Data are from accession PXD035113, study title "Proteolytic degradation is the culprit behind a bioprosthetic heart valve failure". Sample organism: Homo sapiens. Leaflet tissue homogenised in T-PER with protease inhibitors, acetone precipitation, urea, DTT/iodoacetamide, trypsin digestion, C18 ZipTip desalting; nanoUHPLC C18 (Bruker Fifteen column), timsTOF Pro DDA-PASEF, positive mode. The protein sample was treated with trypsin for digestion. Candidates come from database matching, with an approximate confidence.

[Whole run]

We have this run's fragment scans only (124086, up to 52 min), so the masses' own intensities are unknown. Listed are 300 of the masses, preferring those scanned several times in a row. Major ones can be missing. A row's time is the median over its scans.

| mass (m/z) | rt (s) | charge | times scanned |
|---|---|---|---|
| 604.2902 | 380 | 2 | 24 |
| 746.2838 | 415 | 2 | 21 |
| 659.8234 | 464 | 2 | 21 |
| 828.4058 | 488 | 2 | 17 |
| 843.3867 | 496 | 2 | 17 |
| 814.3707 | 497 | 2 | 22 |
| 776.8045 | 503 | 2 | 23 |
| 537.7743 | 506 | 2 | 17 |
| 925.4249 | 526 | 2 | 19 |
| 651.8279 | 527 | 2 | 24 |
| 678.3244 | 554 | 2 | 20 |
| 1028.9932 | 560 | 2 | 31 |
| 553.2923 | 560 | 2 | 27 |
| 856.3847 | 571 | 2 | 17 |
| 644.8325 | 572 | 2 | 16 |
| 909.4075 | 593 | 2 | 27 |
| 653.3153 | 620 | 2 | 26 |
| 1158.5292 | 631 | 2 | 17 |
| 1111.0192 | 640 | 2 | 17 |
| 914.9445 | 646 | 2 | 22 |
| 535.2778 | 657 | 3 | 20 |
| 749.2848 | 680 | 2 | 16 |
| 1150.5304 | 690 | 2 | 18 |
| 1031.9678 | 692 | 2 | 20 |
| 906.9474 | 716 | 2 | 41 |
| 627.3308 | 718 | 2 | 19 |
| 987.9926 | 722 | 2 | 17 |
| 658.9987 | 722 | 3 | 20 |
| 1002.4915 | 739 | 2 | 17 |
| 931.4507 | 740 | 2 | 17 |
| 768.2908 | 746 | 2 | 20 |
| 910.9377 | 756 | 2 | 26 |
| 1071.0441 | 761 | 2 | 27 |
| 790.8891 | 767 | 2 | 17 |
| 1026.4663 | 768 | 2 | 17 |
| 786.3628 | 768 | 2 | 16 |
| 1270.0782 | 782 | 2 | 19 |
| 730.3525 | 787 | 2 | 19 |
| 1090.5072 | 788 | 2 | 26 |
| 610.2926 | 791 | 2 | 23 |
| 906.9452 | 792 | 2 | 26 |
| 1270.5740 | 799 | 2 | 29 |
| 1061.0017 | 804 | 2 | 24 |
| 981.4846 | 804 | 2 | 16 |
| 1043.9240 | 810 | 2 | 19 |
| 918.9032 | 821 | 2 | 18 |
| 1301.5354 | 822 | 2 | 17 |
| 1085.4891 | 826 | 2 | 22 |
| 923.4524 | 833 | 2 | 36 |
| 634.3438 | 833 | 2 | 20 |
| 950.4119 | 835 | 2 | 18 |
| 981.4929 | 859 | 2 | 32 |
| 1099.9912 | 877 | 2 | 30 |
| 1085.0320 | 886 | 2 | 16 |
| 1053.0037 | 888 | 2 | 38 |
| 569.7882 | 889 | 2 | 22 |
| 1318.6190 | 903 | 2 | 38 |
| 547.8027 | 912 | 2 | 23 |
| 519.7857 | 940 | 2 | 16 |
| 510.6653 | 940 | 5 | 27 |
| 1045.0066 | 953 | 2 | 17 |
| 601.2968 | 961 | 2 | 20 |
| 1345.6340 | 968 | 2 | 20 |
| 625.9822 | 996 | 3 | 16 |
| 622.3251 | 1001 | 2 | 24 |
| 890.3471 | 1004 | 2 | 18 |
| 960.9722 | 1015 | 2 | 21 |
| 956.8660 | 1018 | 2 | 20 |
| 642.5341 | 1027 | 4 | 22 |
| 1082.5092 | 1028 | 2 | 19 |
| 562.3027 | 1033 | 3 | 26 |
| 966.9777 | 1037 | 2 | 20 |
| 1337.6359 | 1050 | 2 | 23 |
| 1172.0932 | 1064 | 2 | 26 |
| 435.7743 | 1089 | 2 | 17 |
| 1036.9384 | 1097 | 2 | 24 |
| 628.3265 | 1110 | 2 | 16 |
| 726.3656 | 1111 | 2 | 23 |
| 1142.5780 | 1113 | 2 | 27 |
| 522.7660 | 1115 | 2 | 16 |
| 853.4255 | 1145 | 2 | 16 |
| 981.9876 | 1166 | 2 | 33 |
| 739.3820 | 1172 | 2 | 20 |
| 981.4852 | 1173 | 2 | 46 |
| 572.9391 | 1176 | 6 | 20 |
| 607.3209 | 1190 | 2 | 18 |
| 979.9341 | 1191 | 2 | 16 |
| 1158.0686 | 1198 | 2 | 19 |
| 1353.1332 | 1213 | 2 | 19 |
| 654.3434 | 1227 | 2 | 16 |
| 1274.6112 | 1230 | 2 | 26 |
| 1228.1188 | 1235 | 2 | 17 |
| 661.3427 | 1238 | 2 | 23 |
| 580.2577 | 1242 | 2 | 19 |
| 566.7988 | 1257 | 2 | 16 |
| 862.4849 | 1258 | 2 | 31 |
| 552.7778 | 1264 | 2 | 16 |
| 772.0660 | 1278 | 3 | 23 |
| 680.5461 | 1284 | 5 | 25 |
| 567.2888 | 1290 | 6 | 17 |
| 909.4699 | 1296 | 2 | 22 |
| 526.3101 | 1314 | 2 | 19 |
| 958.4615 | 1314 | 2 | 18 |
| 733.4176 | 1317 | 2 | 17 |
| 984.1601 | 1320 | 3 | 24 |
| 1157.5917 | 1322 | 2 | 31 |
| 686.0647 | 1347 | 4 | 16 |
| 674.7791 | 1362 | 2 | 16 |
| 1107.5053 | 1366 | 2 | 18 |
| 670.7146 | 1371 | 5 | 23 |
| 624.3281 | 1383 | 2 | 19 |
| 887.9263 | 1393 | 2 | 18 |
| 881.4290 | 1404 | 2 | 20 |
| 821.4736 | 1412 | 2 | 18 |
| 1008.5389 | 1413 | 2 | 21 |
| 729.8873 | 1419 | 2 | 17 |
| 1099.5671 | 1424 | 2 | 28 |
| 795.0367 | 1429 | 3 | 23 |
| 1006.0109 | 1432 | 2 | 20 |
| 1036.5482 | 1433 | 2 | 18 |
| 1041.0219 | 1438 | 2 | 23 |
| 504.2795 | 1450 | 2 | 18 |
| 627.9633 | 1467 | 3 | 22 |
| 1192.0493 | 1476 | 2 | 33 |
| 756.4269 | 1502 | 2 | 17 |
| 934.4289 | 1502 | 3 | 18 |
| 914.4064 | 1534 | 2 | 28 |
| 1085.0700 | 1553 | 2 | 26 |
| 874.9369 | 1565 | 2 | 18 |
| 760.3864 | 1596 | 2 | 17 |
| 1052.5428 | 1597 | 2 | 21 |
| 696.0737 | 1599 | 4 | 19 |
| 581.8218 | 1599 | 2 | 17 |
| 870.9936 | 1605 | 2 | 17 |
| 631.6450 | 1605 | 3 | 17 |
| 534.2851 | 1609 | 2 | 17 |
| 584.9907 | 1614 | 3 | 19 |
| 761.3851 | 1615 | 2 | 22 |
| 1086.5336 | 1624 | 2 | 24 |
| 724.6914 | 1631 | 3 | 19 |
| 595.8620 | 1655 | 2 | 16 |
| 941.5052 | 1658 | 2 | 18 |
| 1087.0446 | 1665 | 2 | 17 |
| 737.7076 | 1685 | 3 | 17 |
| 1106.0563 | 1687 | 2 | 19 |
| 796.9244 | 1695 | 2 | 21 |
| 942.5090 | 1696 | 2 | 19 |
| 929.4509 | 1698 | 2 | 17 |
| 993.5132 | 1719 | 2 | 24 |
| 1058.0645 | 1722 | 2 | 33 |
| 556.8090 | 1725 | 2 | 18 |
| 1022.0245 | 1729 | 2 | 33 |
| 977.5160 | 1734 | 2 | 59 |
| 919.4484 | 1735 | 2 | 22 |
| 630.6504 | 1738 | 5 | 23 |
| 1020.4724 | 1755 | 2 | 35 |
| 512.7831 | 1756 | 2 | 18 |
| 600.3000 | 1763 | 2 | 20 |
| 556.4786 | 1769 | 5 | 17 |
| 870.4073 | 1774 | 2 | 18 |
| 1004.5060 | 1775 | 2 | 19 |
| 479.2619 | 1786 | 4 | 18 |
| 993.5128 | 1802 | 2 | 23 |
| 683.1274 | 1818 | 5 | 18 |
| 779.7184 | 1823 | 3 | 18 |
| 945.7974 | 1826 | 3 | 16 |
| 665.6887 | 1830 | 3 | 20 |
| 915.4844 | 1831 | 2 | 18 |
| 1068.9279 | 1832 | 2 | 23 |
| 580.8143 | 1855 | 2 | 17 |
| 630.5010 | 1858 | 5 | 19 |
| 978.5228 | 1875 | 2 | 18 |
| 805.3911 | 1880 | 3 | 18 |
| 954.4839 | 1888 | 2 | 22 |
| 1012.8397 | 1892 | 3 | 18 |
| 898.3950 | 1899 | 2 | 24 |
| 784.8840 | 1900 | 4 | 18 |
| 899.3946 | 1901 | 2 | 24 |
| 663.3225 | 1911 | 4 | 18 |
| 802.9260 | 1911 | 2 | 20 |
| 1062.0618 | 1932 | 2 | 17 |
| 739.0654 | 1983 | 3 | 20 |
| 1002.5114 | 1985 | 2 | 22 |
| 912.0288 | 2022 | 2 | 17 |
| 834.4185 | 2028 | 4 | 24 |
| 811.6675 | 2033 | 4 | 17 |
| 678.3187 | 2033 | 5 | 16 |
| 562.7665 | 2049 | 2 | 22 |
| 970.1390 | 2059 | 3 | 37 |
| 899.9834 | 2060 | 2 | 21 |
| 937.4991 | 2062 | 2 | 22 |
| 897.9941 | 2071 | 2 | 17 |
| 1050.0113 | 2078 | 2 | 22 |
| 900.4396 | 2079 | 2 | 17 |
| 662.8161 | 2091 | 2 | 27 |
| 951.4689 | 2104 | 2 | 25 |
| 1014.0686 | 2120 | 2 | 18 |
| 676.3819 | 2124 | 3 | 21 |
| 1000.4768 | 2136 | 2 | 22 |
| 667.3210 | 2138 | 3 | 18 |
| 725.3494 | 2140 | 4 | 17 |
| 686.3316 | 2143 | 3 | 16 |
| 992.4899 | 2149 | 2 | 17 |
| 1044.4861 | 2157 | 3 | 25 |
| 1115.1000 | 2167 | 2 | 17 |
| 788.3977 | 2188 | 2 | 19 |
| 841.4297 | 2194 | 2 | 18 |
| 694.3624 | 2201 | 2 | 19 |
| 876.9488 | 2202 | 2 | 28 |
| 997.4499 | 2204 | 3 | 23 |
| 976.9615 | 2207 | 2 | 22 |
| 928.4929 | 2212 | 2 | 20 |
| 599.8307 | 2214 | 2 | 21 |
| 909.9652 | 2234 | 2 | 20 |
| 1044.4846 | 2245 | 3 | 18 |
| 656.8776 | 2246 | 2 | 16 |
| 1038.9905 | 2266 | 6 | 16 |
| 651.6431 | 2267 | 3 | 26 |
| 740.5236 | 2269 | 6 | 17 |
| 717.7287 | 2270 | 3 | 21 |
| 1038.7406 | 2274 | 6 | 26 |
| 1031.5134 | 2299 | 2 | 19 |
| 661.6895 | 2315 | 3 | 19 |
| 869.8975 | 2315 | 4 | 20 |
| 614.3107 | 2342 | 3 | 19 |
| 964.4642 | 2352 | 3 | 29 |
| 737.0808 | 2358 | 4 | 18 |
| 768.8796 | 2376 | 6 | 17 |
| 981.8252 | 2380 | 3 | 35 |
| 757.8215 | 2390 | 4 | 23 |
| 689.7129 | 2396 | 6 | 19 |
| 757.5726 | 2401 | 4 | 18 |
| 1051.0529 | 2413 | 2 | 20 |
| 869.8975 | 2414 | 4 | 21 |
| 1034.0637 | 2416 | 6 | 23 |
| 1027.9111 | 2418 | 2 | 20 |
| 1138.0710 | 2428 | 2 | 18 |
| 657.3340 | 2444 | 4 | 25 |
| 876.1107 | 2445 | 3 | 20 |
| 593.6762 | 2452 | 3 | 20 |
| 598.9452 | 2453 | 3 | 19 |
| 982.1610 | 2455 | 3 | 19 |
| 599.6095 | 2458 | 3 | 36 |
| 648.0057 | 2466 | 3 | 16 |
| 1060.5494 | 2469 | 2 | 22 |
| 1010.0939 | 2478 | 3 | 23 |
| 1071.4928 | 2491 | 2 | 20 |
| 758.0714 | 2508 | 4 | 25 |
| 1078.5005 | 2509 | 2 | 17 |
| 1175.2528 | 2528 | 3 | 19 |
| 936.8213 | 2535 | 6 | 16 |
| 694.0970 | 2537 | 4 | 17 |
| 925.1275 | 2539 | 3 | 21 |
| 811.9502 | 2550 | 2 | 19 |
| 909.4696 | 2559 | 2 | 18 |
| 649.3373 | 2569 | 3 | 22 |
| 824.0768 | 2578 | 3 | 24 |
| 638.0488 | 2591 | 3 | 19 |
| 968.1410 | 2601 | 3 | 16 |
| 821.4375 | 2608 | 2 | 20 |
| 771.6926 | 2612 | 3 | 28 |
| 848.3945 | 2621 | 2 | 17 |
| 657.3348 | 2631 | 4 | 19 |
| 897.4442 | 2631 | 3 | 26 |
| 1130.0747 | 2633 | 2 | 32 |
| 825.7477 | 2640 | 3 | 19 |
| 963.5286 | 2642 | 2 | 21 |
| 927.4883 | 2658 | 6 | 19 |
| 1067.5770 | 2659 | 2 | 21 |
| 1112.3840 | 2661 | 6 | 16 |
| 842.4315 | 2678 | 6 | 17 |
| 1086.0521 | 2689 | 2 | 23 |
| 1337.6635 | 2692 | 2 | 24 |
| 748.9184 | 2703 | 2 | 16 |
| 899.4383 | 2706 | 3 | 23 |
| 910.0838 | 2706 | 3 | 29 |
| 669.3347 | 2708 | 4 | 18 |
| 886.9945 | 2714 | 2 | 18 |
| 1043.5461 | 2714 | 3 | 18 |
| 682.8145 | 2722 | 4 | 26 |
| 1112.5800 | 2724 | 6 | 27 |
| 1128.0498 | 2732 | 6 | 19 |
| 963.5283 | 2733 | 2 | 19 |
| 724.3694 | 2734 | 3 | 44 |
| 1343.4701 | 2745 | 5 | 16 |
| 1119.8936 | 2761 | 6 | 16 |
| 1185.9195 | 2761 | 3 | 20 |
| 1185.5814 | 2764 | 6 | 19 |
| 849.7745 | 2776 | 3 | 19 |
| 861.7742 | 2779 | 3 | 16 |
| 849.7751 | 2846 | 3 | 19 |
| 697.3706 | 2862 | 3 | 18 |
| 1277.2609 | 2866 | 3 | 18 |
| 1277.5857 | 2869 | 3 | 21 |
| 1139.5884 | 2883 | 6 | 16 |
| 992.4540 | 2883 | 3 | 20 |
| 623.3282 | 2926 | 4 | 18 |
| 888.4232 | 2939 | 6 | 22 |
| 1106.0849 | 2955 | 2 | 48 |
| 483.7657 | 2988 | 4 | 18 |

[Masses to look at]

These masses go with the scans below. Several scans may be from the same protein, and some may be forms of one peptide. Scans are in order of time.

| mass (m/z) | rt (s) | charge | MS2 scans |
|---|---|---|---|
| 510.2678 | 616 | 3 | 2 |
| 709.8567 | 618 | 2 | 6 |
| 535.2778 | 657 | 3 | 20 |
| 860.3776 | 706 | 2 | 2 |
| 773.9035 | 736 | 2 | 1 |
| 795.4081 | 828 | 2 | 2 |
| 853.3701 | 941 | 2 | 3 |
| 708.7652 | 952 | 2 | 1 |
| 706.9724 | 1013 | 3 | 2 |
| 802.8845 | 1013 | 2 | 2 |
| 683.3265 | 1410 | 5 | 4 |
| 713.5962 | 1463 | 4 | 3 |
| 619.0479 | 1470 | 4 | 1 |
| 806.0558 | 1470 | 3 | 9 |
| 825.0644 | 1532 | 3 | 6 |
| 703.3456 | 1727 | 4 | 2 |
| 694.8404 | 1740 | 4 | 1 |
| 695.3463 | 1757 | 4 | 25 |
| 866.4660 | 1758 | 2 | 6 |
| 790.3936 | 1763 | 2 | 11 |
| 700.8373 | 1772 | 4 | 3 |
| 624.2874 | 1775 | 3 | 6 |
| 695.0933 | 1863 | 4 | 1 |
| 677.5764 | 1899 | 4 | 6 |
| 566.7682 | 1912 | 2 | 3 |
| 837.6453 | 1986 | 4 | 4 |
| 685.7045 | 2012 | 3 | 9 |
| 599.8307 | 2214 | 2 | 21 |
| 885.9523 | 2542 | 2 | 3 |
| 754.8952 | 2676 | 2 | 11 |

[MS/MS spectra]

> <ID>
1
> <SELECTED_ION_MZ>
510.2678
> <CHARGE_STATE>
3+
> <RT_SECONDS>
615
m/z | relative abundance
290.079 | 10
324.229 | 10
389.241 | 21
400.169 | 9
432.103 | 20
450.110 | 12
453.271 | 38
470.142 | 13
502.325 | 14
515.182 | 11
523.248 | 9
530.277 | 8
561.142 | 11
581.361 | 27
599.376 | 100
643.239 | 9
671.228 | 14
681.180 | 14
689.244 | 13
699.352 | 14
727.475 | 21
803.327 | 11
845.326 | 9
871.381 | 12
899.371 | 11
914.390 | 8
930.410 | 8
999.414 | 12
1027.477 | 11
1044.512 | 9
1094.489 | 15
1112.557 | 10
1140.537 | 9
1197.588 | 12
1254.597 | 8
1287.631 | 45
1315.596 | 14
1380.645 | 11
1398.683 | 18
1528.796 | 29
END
Matches:
- LKEC(cam)C(cam)E(-h2o)KPLLEK (very weak, 20%)
- LKE(-h2o)C(cam)C(cam)EKPLLEK (very weak, 20%)
Positional isomers that this scan does not fully resolve.
Source protein: Albumin (ALB, P02768), if the peptide is right
Assignments under the best match: 290.08 (int(EC(cam))); 324.23 (int(PLL)); 389.24 (y3); 400.17 (int(C(cam)E(-h2o)K)); 432.10 (int(C(cam)C(cam)E(-h2o))); 450.11 (int(EC(cam)C(cam))); 453.27 (int(PLLE)); 502.33 (y4); 561.14 (int(EC(cam)C(cam)E(-h2o))); 581.36 (y5-H2O); 599.38 (y5); 699.35 (y11-H2O^2); 727.48 (y6); 930.41 (b7); 1027.48 (b8); 1112.56 (a9); 1140.54 (b9); 1287.63 (y10); 1398.68 (y11-NH3); 1528.80 (p)

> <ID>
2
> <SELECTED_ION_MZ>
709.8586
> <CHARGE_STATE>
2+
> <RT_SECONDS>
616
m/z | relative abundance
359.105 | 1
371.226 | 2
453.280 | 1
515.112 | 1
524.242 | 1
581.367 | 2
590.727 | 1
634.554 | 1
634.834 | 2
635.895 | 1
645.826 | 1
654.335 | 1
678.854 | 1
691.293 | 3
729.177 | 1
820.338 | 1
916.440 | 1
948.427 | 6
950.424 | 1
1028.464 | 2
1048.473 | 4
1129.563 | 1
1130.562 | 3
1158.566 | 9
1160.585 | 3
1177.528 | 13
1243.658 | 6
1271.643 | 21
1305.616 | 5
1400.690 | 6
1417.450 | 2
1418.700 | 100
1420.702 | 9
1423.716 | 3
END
Matches:
- LKEC(cam)C(cam)EKPLLE (very strong, 99%)
Source protein: Albumin (ALB, P02768)
Assignments: 371.23 (b3); 581.37 (y5-H2O); 691.29 (b5); 820.34 (b6); 948.43 (b7); 1028.46 (b8-NH3); 1048.47 (y8); 1130.56 (a9); 1158.57 (b9); 1177.53 (y9); 1243.66 (a10); 1271.64 (b10); 1305.62 (y10); 1418.70 (p)

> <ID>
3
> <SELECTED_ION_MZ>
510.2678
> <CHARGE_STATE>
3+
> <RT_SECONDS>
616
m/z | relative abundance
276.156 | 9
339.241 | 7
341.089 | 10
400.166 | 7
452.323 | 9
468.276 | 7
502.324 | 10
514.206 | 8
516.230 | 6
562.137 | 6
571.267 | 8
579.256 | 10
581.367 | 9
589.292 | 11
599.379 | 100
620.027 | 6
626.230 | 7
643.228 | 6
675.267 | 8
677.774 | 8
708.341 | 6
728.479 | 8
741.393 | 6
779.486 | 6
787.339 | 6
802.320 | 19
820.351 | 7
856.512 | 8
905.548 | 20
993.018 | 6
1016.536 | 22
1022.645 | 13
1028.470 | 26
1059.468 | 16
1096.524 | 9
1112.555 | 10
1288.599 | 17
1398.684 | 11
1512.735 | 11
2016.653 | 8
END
Matches:
- LKE(-h2o)C(cam)C(cam)EKPLLEK (strong, 85%)
Source protein: Albumin (ALB, P02768)
Assignments: 276.16 (y2); 339.24 (int(KPL)); 400.17 (int(KE(-h2o)C(cam))); 452.32 (int(KPLL)); 502.32 (y4); 581.37 (y5-H2O); 599.38 (y5); 708.34 (y11^2); 802.32 (b6); 856.51 (y7); 1016.54 (y8); 1398.68 (y11-NH3)

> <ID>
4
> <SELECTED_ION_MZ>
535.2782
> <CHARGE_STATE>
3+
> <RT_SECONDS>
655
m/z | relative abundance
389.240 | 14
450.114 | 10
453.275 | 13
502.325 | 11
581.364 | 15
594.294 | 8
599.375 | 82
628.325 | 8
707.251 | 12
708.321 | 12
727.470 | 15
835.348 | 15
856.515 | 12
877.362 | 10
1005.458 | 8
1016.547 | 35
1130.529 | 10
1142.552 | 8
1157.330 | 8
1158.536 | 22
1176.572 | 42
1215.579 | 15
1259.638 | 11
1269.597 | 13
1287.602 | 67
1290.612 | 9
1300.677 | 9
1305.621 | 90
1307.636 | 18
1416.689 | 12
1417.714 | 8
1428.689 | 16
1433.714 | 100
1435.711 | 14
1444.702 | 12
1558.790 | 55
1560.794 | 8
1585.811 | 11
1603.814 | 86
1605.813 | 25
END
Compared with scan 3, this peptide measures about 75.03 Da heavier. The peaks in common include scan 3's y4, y5, y7 and y8. Shifted by that mass: scan 3's b6 to 877.36.
Matches:
- (cam)-LKEC(cam)C(cam)EKPLLEK (weak, 60%)
- LK(cam)EC(cam)C(cam)EKPLLEK (very weak, 25%)
Positional isomers that this scan does not fully resolve.
Source protein: Albumin (ALB, P02768)
Assignments under the best match: 389.24 (y3); 450.11 (int(EC(cam)C(cam))); 453.28 (int(PLLE)); 502.33 (y4); 581.36 (y5-H2O); 599.38 (y5); 727.47 (y6); 856.52 (y7); 877.36 (b6); 1005.46 (b7); 1016.55 (y8); 1176.57 (y9); 1215.58 (b9); 1287.60 (y10-H2O); 1305.62 (y10); 1416.69 (y11-NH3); 1433.71 (y11); 1603.81 (p)

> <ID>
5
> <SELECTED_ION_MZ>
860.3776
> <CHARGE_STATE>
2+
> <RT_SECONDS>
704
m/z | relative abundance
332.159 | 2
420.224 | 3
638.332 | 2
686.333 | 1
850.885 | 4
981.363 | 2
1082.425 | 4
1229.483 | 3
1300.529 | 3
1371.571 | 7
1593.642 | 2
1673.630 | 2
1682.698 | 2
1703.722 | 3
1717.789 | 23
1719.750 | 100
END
Matches:
- (cam)-YKAAFTEC(cam)C(cam)QAADK (very weak, 30%)
- YK(cam)AAFTEC(cam)C(cam)QAADK (very weak, 5%)
Positional isomers that this scan does not fully resolve.
Source protein: Albumin (ALB, P02768), if the peptide is right
Assignments under the best match: 332.16 (b2-NH3); 420.22 (b3); 638.33 (b5); 981.36 (y8); 1082.43 (y9); 1229.48 (y10); 1300.53 (y11); 1371.57 (y12); 1719.75 (p)

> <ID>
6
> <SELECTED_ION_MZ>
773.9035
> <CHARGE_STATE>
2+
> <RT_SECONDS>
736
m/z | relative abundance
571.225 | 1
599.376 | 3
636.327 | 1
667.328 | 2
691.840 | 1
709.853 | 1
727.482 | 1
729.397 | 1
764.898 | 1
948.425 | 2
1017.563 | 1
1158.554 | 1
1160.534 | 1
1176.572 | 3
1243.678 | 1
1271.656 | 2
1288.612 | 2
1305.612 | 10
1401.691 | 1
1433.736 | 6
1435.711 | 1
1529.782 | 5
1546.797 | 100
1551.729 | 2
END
Compared with scan 2, this peptide measures about 128.09 Da heavier. Recurring here: scan 2's b7, b9 and b10. Shifted by that mass: scan 2's y8 to 1176.57 (y9 here), y9 to 1305.61 (y10 here), y10 to 1433.74 (y11 here).
Matches:
- LKEC(cam)C(cam)EKPLLEK (very strong, 99%)
Source protein: Albumin (ALB, P02768)
Assignments: 599.38 (y5); 636.33 (b10^2); 691.84 (b11-H2O^2); 727.48 (y6); 764.90 (p-H2O^2); 948.43 (b7); 1158.55 (b9); 1176.57 (y9); 1271.66 (b10); 1288.61 (y10-NH3); 1305.61 (y10); 1433.74 (y11); 1546.80 (p)

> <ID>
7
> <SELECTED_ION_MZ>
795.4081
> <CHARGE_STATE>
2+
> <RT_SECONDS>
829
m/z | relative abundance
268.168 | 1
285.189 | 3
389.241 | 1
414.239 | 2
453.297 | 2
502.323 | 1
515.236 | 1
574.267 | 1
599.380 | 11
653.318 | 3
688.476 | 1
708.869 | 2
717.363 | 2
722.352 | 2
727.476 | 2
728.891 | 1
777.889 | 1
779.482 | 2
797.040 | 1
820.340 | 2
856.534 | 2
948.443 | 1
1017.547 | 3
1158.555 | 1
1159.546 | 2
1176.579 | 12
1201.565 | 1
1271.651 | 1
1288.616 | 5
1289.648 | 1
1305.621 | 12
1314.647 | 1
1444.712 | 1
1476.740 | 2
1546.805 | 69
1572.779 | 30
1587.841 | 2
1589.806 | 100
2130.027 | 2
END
Relative to scan 6, the neutral mass is about 43.01 Da heavier. Shared peaks include that scan's y5, y6, y9 and y10. Shifted by that mass: that scan's b9 to 1201.57, b10 to 1314.65.
Matches:
- (carb)-LKEC(cam)C(cam)EKPLLEK (strong, 85%)
Source protein: Albumin (ALB, P02768)
Assignments: 268.17 (b2-NH3); 285.19 (b2); 389.24 (y3); 414.24 (b3); 502.32 (y4); 574.27 (b4); 599.38 (y5); 653.32 (y10^2); 717.36 (y11^2); 722.35 (b11^2); 727.48 (y6); 1158.56 (y9-H2O); 1159.55 (y9-NH3); 1176.58 (y9); 1201.57 (b9); 1288.62 (y10-NH3); 1305.62 (y10); 1314.65 (b10); 1589.81 (p)

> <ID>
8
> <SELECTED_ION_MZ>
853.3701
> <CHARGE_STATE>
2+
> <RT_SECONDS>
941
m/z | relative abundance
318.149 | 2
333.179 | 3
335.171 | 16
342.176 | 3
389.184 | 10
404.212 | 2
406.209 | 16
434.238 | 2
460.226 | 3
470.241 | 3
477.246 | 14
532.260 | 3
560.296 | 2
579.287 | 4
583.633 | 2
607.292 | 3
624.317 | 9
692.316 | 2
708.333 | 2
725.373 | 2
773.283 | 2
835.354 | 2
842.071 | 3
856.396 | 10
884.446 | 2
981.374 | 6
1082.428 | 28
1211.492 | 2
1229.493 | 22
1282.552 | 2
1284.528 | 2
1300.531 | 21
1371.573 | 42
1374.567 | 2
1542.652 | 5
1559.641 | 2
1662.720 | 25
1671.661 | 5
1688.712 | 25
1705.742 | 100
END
Matches:
- YK(carb)AAFTEC(cam)C(cam)QAADK (moderate, 65%)
- (carb)-YKAAFTEC(cam)C(cam)QAADK (very weak, 25%)
Positional isomers that this scan does not fully resolve.
Source protein: Albumin (ALB, P02768)
Assignments under the best match: 318.15 (b2-NH3); 333.18 (y3); 335.17 (b2); 389.18 (b3-NH3); 404.21 (y4); 406.21 (b3); 460.23 (b4-NH3); 477.25 (b4); 607.29 (b5-NH3); 624.32 (b5); 692.32 (y6); 708.33 (b6-NH3); 725.37 (b6); 981.37 (y8); 1082.43 (y9); 1211.49 (y10-H2O); 1229.49 (y10); 1284.53 (b10-H2O); 1300.53 (y11); 1371.57 (y12); 1542.65 (y13); 1559.64 (b13); 1705.74 (p)

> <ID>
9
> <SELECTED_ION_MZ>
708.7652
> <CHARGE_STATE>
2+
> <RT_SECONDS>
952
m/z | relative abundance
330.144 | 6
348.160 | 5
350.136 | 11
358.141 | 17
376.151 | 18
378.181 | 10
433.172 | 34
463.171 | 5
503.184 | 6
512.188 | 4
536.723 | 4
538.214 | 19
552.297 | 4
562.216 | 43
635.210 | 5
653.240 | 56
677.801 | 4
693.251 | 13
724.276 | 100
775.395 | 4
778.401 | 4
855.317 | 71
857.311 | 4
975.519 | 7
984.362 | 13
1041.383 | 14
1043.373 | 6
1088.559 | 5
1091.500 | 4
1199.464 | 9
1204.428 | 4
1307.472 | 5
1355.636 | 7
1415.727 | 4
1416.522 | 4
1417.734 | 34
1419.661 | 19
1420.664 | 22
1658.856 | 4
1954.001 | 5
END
Matches:
- (pyro)-ETYGEMADC(cam)C(cam)AK (moderate, 75%)
Source protein: Albumin (ALB, P02768), if the peptide is right
Assignments: 348.16 (a3); 350.14 (int(YGE)); 358.14 (b3-H2O); 376.15 (b3); 378.18 (y3); 433.17 (b4); 512.19 (y9-H2O^2); 538.21 (y4); 562.22 (b5); 653.24 (y5); 693.25 (b6); 724.28 (y6); 855.32 (y7); 984.36 (y8); 1041.38 (y9); 1416.52 (p)

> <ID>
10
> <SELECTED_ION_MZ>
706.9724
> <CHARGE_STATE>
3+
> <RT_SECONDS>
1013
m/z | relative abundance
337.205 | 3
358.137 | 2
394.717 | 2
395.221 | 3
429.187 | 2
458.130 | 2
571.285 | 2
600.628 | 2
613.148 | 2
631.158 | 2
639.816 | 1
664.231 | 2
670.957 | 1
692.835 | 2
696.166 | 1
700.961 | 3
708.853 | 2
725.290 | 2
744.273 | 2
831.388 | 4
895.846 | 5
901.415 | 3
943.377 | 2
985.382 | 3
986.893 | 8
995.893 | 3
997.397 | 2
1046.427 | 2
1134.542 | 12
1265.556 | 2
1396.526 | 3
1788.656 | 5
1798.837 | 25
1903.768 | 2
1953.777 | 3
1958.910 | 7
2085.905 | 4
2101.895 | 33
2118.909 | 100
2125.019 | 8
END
Matches:
- C(cam)C(cam)HGDLLEC(cam)ADDRADLAK (strong, 90%)
Source protein: Albumin (ALB, P02768)
Assignments: 337.21 (y6^2); 394.72 (y7^2); 458.13 (b3); 700.96 (p-H2O^3); 831.39 (y15^2); 985.38 (b8); 986.89 (b17^2); 1134.54 (y10); 1788.66 (b15); 1798.84 (y16); 2118.91 (p)

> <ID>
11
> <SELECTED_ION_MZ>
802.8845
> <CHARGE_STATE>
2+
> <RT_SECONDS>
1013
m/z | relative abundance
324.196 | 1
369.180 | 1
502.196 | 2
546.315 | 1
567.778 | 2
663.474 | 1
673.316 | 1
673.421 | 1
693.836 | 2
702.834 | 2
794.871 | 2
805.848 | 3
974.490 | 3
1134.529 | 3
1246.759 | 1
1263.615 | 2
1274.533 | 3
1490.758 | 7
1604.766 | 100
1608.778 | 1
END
Matches:
- DLLEC(cam)ADDRADLAK (weak, 60%)
Source protein: Albumin (ALB, P02768), if the peptide is right
Assignments: 324.20 (b3-H2O); 974.49 (y9); 1134.53 (y10); 1274.53 (b11); 1604.77 (p)

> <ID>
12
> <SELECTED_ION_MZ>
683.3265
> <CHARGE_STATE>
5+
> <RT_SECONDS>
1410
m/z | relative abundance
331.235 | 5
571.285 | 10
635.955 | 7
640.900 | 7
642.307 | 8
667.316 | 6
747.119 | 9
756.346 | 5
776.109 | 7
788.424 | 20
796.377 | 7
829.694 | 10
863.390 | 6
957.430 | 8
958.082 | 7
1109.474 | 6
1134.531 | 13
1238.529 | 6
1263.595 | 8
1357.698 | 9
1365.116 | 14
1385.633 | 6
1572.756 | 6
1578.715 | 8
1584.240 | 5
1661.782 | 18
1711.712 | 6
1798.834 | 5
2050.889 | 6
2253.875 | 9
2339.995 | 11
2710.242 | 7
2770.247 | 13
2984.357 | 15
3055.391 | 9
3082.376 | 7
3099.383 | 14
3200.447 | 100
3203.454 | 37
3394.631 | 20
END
Matches:
- LVTDLTKVH(cam)TEC(cam)C(cam)HGDLLEC(cam)ADDRADLAK (very weak, 15%)
- LVTDLTK(cam)VHTEC(cam)C(cam)HGDLLEC(cam)ADDRADLAK (very weak, 10%)
- LVTDLTKVHTE(cam)C(cam)C(cam)HGDLLEC(cam)ADDRADLAK (very weak, 5%)
- LVTDLTKVHTEC(cam)C(cam)H(cam)GDLLEC(cam)ADDRADLAK (very weak, 5%)
Positional isomers that this scan does not fully resolve.
Source protein: Albumin (ALB, P02768), if the peptide is right
Assignments under the best match: 331.24 (y3); 640.90 (y27^5); 788.42 (y7); 1134.53 (y10); 1385.63 (y23^2); 1661.78 (y15); 1798.83 (y16); 2770.25 (y23); 2984.36 (y25); 3082.38 (b26); 3099.38 (y26); 3200.45 (y27)

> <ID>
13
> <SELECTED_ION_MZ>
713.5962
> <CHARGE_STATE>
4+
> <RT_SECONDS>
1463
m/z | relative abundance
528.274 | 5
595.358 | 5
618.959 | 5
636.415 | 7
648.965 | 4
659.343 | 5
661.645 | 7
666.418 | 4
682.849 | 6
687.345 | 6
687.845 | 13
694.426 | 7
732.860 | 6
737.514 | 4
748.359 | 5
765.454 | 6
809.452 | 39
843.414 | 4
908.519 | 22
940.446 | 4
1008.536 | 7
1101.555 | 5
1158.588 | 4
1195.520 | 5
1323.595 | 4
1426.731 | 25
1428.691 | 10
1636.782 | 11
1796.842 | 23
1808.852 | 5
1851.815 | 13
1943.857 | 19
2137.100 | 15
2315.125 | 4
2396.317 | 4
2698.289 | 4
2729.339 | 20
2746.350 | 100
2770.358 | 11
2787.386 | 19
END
Matches:
- LVRPEVDVM(ox)C(cam)TAFH(cam)DNEETFLKK (very weak, 25%)
- LVRPEVDVM(ox)C(cam)TAFHD(cam)NEETFLKK (very weak, 10%)
Positional isomers that this scan does not fully resolve.
Source protein: Albumin (ALB, P02768), if the peptide is right
Assignments under the best match: 528.27 (b9^2); 595.36 (b5); 636.42 (y5); 694.43 (b6); 732.86 (y11^2); 765.45 (y6); 809.45 (b7); 908.52 (b8); 1008.54 (y8); 1636.78 (y13); 1796.84 (y14); 1943.86 (y15)

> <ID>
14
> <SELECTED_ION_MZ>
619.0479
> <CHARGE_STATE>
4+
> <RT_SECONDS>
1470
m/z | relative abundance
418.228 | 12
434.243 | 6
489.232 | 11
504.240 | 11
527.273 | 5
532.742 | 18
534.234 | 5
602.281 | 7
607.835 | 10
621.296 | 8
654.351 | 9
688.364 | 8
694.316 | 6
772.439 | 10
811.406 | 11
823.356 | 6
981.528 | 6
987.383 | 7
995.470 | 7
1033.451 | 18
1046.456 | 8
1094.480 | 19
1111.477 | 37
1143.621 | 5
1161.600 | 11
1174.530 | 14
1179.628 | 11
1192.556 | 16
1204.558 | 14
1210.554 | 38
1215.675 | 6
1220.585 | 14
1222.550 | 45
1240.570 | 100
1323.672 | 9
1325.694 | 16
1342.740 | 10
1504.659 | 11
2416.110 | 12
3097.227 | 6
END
Matches:
- YKAAFTEC(cam)C(cam)QAADK(cam)AAC(cam)LLPK (very weak, 25%)
- YKAAFTEC(cam)C(cam)QAAD(cam)KAAC(cam)LLPK (very weak, 15%)
Positional isomers that this scan does not fully resolve.
Source protein: Albumin (ALB, P02768), if the peptide is right
Assignments under the best match: 434.24 (b4); 607.84 (y11^2); 772.44 (y7); 811.41 (b7); 1143.62 (y10); 1325.69 (y12-NH3); 1342.74 (y12)

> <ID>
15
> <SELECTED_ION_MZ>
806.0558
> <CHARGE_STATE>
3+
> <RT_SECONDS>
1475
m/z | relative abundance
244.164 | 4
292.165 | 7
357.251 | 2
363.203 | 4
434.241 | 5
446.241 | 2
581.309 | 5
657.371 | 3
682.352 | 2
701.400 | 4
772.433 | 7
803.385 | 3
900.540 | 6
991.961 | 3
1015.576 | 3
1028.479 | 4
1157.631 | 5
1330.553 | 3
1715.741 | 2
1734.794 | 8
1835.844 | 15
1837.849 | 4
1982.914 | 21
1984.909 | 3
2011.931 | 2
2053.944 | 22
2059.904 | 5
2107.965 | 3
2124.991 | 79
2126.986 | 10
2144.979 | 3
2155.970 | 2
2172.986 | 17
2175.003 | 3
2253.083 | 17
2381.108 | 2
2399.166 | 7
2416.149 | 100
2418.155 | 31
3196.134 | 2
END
Matches:
- YKAAFTEC(cam)C(cam)QAADKAAC(cam)LLPK (very strong, 99%)
Source protein: Albumin (ALB, P02768)
Assignments: 244.16 (y2); 292.17 (b2); 357.25 (y3); 363.20 (b3); 434.24 (b4); 581.31 (b5); 682.35 (b6); 701.40 (y6); 772.43 (y7); 803.39 (y14^2); 900.54 (y8); 991.96 (y17^2); 1157.63 (y11); 1330.55 (b11); 1715.74 (b15); 1734.79 (y15); 1835.84 (y16); 1982.91 (y17); 2053.94 (y18); 2059.90 (b18); 2107.97 (y19-NH3); 2124.99 (y19); 2144.98 (a19); 2155.97 (b19-NH3); 2172.99 (b19); 2253.08 (y20); 2416.15 (p)

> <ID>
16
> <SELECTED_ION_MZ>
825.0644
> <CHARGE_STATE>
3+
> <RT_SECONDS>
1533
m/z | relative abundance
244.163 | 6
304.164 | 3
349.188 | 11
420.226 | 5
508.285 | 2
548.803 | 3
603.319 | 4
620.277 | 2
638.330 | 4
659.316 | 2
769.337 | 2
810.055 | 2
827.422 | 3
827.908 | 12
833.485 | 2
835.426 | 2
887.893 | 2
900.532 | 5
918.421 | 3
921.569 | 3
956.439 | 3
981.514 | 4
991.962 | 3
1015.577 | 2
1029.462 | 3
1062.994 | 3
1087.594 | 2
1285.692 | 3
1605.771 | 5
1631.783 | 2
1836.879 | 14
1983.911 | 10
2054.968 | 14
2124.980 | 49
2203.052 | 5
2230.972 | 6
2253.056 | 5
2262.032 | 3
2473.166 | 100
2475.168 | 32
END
Relative to scan 15, the neutral mass is about 57.03 Da heavier. The peaks in common include scan 15's y2, y8, y17^2, y19 and y20. Shifted by that mass: scan 15's b2 to 349.19, b3 to 420.23, b5 to 638.33.
Matches:
- (cam)-YKAAFTEC(cam)C(cam)QAADKAAC(cam)LLPK (moderate, 65%)
- YK(cam)AAFTEC(cam)C(cam)QAADKAAC(cam)LLPK (very weak, 20%)
Positional isomers that this scan does not fully resolve.
Source protein: Albumin (ALB, P02768)
Assignments under the best match: 244.16 (y2); 349.19 (b2); 420.23 (b3); 508.29 (y9^2); 638.33 (b5); 900.53 (y8); 918.42 (y16^2); 991.96 (y17^2); 1015.58 (y9); 1062.99 (y19^2); 1285.69 (y12); 1605.77 (y14); 2124.98 (y19); 2253.06 (y20); 2473.17 (p)

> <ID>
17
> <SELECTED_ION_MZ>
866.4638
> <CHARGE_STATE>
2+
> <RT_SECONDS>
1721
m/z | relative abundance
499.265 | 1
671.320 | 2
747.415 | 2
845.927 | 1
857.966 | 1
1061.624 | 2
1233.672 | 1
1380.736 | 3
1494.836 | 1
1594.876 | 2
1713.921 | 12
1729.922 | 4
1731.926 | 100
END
Matches:
- HTLFGDKLC(cam)TVATLR (strong, 90%)
Source protein: Albumin (ALB, P02768)
Assignments: 499.27 (b4); 671.32 (b6); 747.42 (y13^2); 857.97 (p-NH3^2); 1061.62 (y9); 1233.67 (y11); 1380.74 (y12); 1594.88 (y14); 1731.93 (p)

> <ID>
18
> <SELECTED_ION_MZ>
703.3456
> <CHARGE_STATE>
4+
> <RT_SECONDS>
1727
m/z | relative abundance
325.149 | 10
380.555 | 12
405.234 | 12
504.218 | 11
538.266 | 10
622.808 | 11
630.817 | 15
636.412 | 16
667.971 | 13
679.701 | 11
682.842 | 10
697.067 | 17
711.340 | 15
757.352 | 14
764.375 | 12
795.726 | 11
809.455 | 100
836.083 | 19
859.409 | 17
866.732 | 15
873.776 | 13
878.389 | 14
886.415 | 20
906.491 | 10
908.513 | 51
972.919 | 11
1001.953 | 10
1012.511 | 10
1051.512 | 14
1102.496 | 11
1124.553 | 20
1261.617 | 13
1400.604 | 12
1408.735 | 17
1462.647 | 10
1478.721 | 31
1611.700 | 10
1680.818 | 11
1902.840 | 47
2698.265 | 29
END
Matches:
- LVRPEVDVM(diox)C(cam)TAFHDNEETFLKK (very weak, 35%)
Source protein: Albumin (ALB, P02768), if the peptide is right
Assignments: 405.23 (b7^2); 630.82 (y10^2); 636.41 (y5); 667.97 (y16^3); 809.46 (b7); 866.73 (y21^3); 908.51 (b8); 1478.72 (y12); 1902.84 (y15)

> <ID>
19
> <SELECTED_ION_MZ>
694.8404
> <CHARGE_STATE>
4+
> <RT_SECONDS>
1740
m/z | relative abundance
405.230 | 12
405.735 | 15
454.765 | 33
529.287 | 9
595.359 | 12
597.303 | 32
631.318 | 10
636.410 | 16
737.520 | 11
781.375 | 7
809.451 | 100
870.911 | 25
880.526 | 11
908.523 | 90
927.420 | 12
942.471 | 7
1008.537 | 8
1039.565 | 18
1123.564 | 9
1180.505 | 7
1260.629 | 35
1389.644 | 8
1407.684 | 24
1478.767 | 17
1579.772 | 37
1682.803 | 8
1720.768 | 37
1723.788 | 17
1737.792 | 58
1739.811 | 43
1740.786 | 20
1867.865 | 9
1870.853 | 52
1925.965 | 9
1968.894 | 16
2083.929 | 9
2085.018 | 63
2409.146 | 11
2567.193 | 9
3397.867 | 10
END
Matches:
- LVRPEVDVM(ox)C(cam)T(-h2o)AFHDNEETFLKK (very weak, 35%)
Source protein: Albumin (ALB, P02768), if the peptide is right
Assignments: 405.23 (b7^2); 454.77 (b8^2); 595.36 (b5); 636.41 (y5); 809.45 (b7); 880.53 (a8); 908.52 (b8); 1008.54 (y8); 1123.56 (y9); 1260.63 (y10); 1407.68 (y11)

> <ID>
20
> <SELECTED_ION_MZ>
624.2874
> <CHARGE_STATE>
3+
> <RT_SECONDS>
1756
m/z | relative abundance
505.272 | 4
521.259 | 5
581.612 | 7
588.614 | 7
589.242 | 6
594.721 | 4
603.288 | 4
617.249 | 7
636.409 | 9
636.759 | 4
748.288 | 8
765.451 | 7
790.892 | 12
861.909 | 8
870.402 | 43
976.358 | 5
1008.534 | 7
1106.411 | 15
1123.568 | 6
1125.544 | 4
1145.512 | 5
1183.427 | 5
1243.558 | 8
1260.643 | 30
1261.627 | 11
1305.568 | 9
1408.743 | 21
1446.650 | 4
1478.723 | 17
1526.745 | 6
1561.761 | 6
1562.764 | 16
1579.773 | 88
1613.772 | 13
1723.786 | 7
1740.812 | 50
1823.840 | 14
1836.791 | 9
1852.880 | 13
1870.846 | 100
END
Matches:
- MC(cam)TAFHDNEETFLKK (very strong, 99%)
Source protein: Albumin (ALB, P02768)
Assignments: 636.41 (y5); 748.29 (b6); 765.45 (y6); 870.40 (y14^2); 1008.53 (y8); 1106.41 (b9); 1123.57 (y9); 1260.64 (y10); 1478.72 (y12); 1561.76 (y13-H2O); 1562.76 (y13-NH3); 1579.77 (y13); 1870.85 (p)

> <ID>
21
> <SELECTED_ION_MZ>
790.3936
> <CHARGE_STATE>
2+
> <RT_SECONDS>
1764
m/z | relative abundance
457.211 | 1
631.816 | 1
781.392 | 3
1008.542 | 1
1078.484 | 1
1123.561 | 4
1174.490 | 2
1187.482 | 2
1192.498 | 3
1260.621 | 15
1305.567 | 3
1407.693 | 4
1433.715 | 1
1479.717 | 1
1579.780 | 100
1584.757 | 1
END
Relative to scan 20, this peptide measures about 291.07 Da lighter. Shared peaks include that scan's y8, y9 and y10. Shifted by that mass: scan 20's b6 to 457.21 (b4 here).
Matches:
- TAFHDNEETFLKK (very strong, 99%)
Source protein: Albumin (ALB, P02768)
Assignments: 457.21 (b4); 781.39 (p-H2O^2); 1008.54 (y8); 1123.56 (y9); 1174.49 (b10-H2O); 1192.50 (b10); 1260.62 (y10); 1305.57 (b11); 1407.69 (y11); 1579.78 (p)

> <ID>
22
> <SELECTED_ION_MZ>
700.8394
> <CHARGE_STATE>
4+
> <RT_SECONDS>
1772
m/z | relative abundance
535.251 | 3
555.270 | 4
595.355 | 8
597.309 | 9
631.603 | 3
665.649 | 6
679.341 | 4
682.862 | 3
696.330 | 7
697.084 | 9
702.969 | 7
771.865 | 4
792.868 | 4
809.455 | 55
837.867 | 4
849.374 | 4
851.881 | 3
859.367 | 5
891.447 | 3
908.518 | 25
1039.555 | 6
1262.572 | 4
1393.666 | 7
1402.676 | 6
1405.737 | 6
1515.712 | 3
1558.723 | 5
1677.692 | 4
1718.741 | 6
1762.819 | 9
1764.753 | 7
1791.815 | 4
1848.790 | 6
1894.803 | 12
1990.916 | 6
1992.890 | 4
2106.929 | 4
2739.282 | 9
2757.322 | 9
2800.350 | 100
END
Matches: no peptide assigned

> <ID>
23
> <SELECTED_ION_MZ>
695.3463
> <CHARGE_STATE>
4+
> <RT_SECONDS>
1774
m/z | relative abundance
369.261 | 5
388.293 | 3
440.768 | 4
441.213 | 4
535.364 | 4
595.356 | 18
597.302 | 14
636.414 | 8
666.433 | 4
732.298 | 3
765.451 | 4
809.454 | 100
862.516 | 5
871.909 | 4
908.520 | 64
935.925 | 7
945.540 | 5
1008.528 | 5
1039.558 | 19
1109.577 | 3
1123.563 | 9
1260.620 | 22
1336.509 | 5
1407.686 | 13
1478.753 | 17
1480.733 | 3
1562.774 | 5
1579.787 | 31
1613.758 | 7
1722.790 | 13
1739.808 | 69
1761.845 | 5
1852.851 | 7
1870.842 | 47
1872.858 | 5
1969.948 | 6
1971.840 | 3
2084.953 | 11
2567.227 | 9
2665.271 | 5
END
Relative to scan 20, this peptide measures about 907.52 Da heavier. Recurring here: that scan's y5, y6, y8, y9, y10 and y13.
Matches:
- LVRPEVDVMC(cam)TAFHDNEETFLKK (very strong, 99%)
Source protein: Albumin (ALB, P02768)
Assignments: 369.26 (b3); 388.29 (y3); 535.36 (y4); 595.36 (b5); 636.41 (y5); 765.45 (y6); 809.45 (b7); 908.52 (b8); 935.93 (y15^2); 1008.53 (y8); 1039.56 (b9); 1123.56 (y9); 1260.62 (y10); 1407.69 (y11); 1562.77 (y13-NH3); 1579.79 (y13); 1722.79 (y14-NH3); 1739.81 (y14); 1852.85 (y15-H2O); 1870.84 (y15); 2084.95 (y17); 2665.27 (y22)

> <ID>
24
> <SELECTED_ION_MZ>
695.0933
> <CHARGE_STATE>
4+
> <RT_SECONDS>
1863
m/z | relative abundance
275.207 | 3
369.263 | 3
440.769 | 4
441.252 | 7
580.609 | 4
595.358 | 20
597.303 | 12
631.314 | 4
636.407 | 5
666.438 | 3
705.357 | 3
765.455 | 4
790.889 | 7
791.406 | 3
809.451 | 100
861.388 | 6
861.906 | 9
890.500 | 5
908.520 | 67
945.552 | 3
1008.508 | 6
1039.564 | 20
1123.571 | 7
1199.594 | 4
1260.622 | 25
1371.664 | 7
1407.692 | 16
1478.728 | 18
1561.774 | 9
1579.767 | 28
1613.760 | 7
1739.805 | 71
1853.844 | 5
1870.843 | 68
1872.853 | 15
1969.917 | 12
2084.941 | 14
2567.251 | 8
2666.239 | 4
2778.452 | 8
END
Matches: unknown

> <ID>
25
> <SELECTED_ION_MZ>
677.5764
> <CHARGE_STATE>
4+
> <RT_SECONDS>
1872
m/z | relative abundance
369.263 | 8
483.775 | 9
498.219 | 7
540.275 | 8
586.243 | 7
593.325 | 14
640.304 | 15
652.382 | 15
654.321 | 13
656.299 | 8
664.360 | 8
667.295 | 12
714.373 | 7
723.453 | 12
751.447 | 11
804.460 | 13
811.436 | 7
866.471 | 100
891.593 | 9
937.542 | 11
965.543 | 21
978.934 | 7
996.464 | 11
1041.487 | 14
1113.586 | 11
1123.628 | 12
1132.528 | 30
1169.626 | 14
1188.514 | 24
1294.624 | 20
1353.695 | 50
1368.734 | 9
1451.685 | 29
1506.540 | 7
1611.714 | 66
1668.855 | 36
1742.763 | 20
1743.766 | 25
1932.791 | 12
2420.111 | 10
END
Matches:
- LVRPE(cam)VDVMC(cam)TAFHDNEETFLK (very weak, 35%)
Source protein: Albumin (ALB, P02768), if the peptide is right
Assignments: 369.26 (b3); 498.22 (int(PE(cam)VD)); 540.28 (b9-NH3^2); 640.30 (y10^2); 652.38 (b5); 723.45 (a6); 751.45 (b6); 866.47 (b7); 965.54 (b8); 978.93 (y16^2); 1132.53 (y9); 1451.69 (y12); 1611.71 (y13); 1742.76 (y14); 1743.77 (y14 iso1)

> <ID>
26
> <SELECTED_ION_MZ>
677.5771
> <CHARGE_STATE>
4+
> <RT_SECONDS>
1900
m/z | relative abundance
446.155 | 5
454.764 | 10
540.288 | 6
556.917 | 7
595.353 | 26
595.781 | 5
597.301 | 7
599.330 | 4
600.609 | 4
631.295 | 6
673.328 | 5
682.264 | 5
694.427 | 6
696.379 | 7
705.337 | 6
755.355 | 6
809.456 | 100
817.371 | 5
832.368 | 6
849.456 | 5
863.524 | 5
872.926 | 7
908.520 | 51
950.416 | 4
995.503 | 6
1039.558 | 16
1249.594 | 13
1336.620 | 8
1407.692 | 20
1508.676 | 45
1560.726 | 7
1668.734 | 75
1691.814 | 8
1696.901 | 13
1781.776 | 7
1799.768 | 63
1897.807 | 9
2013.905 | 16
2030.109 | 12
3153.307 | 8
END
Matches:
- LVRPEVDVMC(cam)TAFH(cam)DNEETFLK (very weak, 15%)
- LVRPEVDVMC(cam)TAFHDNEE(cam)TFLK (very weak, 10%)
- LVRPEVDVMC(cam)TAFHDNE(cam)ETFLK (very weak, 10%)
- LVRPEVDVMC(cam)TAFHD(cam)NEETFLK (very weak, 5%)
Positional isomers that this scan does not fully resolve.
Source protein: Albumin (ALB, P02768), if the peptide is right
Assignments under the best match: 454.76 (b8^2); 556.92 (y13^3); 595.35 (b5); 673.33 (p-NH3^4); 694.43 (b6); 809.46 (b7); 832.37 (y20^3); 908.52 (b8); 1039.56 (b9); 1336.62 (y10); 1508.68 (y12); 1668.73 (y13); 1781.78 (y14-H2O); 1799.77 (y14); 2013.91 (y16)

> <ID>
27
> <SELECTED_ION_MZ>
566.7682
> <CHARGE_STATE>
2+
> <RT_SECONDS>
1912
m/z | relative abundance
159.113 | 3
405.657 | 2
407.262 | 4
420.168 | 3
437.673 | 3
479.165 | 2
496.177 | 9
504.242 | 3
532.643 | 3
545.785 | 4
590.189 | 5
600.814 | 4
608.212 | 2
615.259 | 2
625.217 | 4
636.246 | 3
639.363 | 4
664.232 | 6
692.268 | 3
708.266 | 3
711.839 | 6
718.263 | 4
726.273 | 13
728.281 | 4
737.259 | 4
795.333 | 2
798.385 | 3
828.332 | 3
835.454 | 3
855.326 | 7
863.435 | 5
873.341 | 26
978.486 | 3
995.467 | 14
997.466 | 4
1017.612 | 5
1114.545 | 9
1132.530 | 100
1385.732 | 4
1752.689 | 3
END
Matches:
- HDNEETFLK (very strong, 99%)
Source protein: Albumin (ALB, P02768)
Assignments: 407.26 (y3); 496.18 (b4); 625.22 (b5); 708.27 (b6-H2O); 726.27 (b6); 855.33 (b7-H2O); 873.34 (b7); 995.47 (y8); 1132.53 (p)

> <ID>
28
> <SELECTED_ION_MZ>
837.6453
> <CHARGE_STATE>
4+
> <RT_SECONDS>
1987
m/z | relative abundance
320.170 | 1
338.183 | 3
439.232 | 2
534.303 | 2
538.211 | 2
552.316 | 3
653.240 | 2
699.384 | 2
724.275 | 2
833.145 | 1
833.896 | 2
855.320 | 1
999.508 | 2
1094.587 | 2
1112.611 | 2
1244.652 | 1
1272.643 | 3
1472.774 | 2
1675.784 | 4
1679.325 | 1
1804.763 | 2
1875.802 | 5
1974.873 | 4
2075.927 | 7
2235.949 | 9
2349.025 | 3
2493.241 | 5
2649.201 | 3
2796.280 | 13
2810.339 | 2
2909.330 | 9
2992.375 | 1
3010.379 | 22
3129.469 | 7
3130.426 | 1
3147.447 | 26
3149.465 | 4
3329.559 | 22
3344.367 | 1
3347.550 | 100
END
Matches:
- SLHTLFGDKLC(cam)TVATLRETYGEMADC(cam)C(cam)AK (very strong, 99%)
Source protein: Albumin (ALB, P02768)
Assignments: 320.17 (b3-H2O); 338.18 (b3); 439.23 (b4); 534.30 (b5-H2O); 538.21 (y4); 552.32 (b5); 653.24 (y5); 699.38 (b6); 724.28 (y6); 833.15 (p-H2O^4); 855.32 (y7); 1094.59 (b10-H2O); 1112.61 (b10); 1244.65 (a11); 1272.64 (b11); 1472.77 (b13); 1804.76 (y15); 1875.80 (y16); 1974.87 (y17); 2075.93 (y18); 2235.95 (y19); 2349.03 (y20); 2493.24 (b22); 2649.20 (y23); 2796.28 (y24); 2810.34 (b25); 2909.33 (y25); 2992.38 (y26-H2O); 3010.38 (y26); 3129.47 (y27-H2O); 3130.43 (b27); 3147.45 (y27); 3347.55 (p)

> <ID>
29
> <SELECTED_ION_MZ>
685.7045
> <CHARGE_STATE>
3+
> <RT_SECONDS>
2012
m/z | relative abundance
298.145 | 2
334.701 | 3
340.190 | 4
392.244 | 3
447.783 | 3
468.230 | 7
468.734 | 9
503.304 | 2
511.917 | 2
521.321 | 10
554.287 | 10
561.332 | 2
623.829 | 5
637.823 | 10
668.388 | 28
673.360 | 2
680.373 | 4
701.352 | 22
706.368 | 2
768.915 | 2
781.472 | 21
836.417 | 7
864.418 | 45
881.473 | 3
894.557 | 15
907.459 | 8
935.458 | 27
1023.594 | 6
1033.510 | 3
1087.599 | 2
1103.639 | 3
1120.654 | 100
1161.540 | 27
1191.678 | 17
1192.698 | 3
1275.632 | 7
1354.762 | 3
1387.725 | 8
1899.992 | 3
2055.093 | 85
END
Matches:
- RHPYFYAPELLFFAKR (very strong, 99%)
Source protein: Albumin (ALB, P02768)
Assignments: 334.70 (y5^2); 340.19 (int(PEL)); 447.78 (y7^2); 468.23 (b7^2); 503.30 (y8-H2O^2); 521.32 (y4); 554.29 (b4); 637.82 (b10^2); 668.39 (y5); 673.36 (a5); 701.35 (b5); 781.47 (y6); 836.42 (a6); 864.42 (b6); 881.47 (y14^2); 894.56 (y7); 907.46 (a7); 935.46 (b7); 1023.59 (y8); 1103.64 (y9-NH3); 1120.65 (y9); 1161.54 (b9); 1191.68 (y10); 1354.76 (y11); 1387.73 (b11); 2055.09 (p)

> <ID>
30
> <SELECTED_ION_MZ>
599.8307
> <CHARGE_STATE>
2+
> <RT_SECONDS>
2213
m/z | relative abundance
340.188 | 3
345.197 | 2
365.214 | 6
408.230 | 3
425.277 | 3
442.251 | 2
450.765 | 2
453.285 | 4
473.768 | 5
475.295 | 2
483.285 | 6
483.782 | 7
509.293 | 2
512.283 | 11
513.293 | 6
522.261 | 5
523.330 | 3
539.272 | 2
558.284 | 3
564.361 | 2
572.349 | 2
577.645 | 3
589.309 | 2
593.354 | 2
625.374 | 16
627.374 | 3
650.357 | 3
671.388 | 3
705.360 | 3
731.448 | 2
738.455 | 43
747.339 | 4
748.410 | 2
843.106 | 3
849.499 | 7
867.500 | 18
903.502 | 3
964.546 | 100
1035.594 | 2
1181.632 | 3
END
Matches:
- YAPELLFFAK (very strong, 99%)
Source protein: Albumin (ALB, P02768)
Assignments: 340.19 (int(PEL)); 365.21 (y3); 408.23 (int(LFF)); 473.77 (y8-H2O^2); 509.29 (y9-H2O^2); 512.28 (y4); 625.37 (y5); 738.46 (y6); 849.50 (y7-H2O); 867.50 (y7); 964.55 (y8); 1035.59 (y9)

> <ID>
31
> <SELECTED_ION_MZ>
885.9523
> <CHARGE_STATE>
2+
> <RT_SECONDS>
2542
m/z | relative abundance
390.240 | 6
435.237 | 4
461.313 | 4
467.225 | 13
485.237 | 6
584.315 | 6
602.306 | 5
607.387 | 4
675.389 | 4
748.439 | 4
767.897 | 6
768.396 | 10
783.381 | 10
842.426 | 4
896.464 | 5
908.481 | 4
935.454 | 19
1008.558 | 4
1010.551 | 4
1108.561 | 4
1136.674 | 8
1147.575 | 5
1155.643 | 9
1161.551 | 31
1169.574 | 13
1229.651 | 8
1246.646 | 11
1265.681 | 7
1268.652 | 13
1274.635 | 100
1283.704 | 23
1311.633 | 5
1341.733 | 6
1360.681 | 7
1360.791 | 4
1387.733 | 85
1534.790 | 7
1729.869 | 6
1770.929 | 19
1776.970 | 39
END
Matches:
- RHPYFYAPELLFFA (moderate, 75%)
Source protein: Albumin (ALB, P02768), if the peptide is right
Assignments: 767.90 (b12^2); 935.45 (b7); 1161.55 (b9); 1246.65 (a10); 1274.64 (b10); 1534.79 (b12)

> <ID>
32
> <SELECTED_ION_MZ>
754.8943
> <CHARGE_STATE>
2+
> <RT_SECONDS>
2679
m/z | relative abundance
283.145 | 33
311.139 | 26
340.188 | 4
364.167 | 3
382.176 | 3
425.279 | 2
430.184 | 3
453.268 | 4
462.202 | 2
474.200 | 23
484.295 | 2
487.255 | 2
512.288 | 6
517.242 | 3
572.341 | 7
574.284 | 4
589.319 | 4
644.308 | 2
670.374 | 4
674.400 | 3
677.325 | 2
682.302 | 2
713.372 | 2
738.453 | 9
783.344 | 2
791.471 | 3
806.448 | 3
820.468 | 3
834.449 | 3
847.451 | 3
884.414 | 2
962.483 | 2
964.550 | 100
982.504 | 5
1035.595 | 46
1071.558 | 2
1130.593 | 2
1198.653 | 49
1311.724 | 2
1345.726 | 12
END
Compared with scan 30, the neutral mass is about 310.13 Da heavier. Recurring here: scan 30's y4, y6, y8 and y9.
Matches:
- YFYAPELLFFAK (very strong, 99%)
Source protein: Albumin (ALB, P02768)
Assignments: 283.15 (a2); 311.14 (b2); 340.19 (int(PEL)); 382.18 (int(FYA)); 453.27 (int(PELL)); 474.20 (b3); 512.29 (y4); 738.45 (y6); 884.41 (b7); 964.55 (y8); 1035.60 (y9); 1198.65 (y10); 1345.73 (y11)

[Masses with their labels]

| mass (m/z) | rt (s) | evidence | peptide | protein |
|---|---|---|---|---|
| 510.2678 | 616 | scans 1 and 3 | LKE(-h2o)C(cam)C(cam)EKPLLEK | ALB |
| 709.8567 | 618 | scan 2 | LKEC(cam)C(cam)EKPLLE | ALB |
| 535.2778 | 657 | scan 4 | (cam)-LKEC(cam)C(cam)EKPLLEK (site uncertain) | ALB |
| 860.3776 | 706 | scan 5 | (cam)-YKAAFTEC(cam)C(cam)QAADK (only a guess) | ALB, if the peptide is right |
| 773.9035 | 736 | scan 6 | LKEC(cam)C(cam)EKPLLEK | ALB |
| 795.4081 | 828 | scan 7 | (carb)-LKEC(cam)C(cam)EKPLLEK | ALB |
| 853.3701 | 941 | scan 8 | YK(carb)AAFTEC(cam)C(cam)QAADK (site uncertain) | ALB |
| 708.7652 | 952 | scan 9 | (pyro)-ETYGEMADC(cam)C(cam)AK (uncertain) | ALB, if the peptide is right |
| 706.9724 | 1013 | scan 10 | C(cam)C(cam)HGDLLEC(cam)ADDRADLAK | ALB |
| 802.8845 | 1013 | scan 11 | DLLEC(cam)ADDRADLAK (uncertain) | ALB, if the peptide is right |
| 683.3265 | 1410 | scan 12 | LVTDLTKVH(cam)TEC(cam)C(cam)HGDLLEC(cam)ADDRADLAK (only a guess) | ALB, if the peptide is right |
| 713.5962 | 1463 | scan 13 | LVRPEVDVM(ox)C(cam)TAFH(cam)DNEETFLKK (only a guess) | ALB, if the peptide is right |
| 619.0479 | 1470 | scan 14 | YKAAFTEC(cam)C(cam)QAADK(cam)AAC(cam)LLPK (only a guess) | ALB, if the peptide is right |
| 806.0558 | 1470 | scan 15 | YKAAFTEC(cam)C(cam)QAADKAAC(cam)LLPK | ALB |
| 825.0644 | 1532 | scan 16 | (cam)-YKAAFTEC(cam)C(cam)QAADKAAC(cam)LLPK (site uncertain) | ALB |
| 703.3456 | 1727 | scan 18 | LVRPEVDVM(diox)C(cam)TAFHDNEETFLKK (only a guess) | ALB, if the peptide is right |
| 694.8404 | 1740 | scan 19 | LVRPEVDVM(ox)C(cam)T(-h2o)AFHDNEETFLKK (only a guess) | ALB, if the peptide is right |
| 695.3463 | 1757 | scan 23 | LVRPEVDVMC(cam)TAFHDNEETFLKK | ALB |
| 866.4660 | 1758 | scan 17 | HTLFGDKLC(cam)TVATLR | ALB |
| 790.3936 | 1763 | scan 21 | TAFHDNEETFLKK | ALB |
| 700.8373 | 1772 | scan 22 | no label | - |
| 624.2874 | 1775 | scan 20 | MC(cam)TAFHDNEETFLKK | ALB |
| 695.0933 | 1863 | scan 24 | no label | - |
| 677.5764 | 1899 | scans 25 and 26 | LVRPE(cam)VDVMC(cam)TAFHDNEETFLK (only a guess) | ALB, if the peptide is right |
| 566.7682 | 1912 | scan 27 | HDNEETFLK | ALB |
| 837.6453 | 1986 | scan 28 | SLHTLFGDKLC(cam)TVATLRETYGEMADC(cam)C(cam)AK | ALB |
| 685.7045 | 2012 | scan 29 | RHPYFYAPELLFFAKR | ALB |
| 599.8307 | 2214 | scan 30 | YAPELLFFAK | ALB |
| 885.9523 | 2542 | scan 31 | RHPYFYAPELLFFA (uncertain) | ALB, if the peptide is right |
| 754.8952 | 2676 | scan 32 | YFYAPELLFFAK | ALB |

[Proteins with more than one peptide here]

- Scans 2, 3, 4, 6, 7, 8, 10, 15, 16, 17, 20, 21, 23, 27, 28, 29, 30 and 32: 14 peptides of Albumin (ALB, P02768). These scans cover residues 89-117, 139-161, 169-205, 269-286 and 299-310 of its 609 residues. Scans 1, 5, 9, 11, 12, 13, 14, 18, 19, 25, 26 and 31 may belong here too.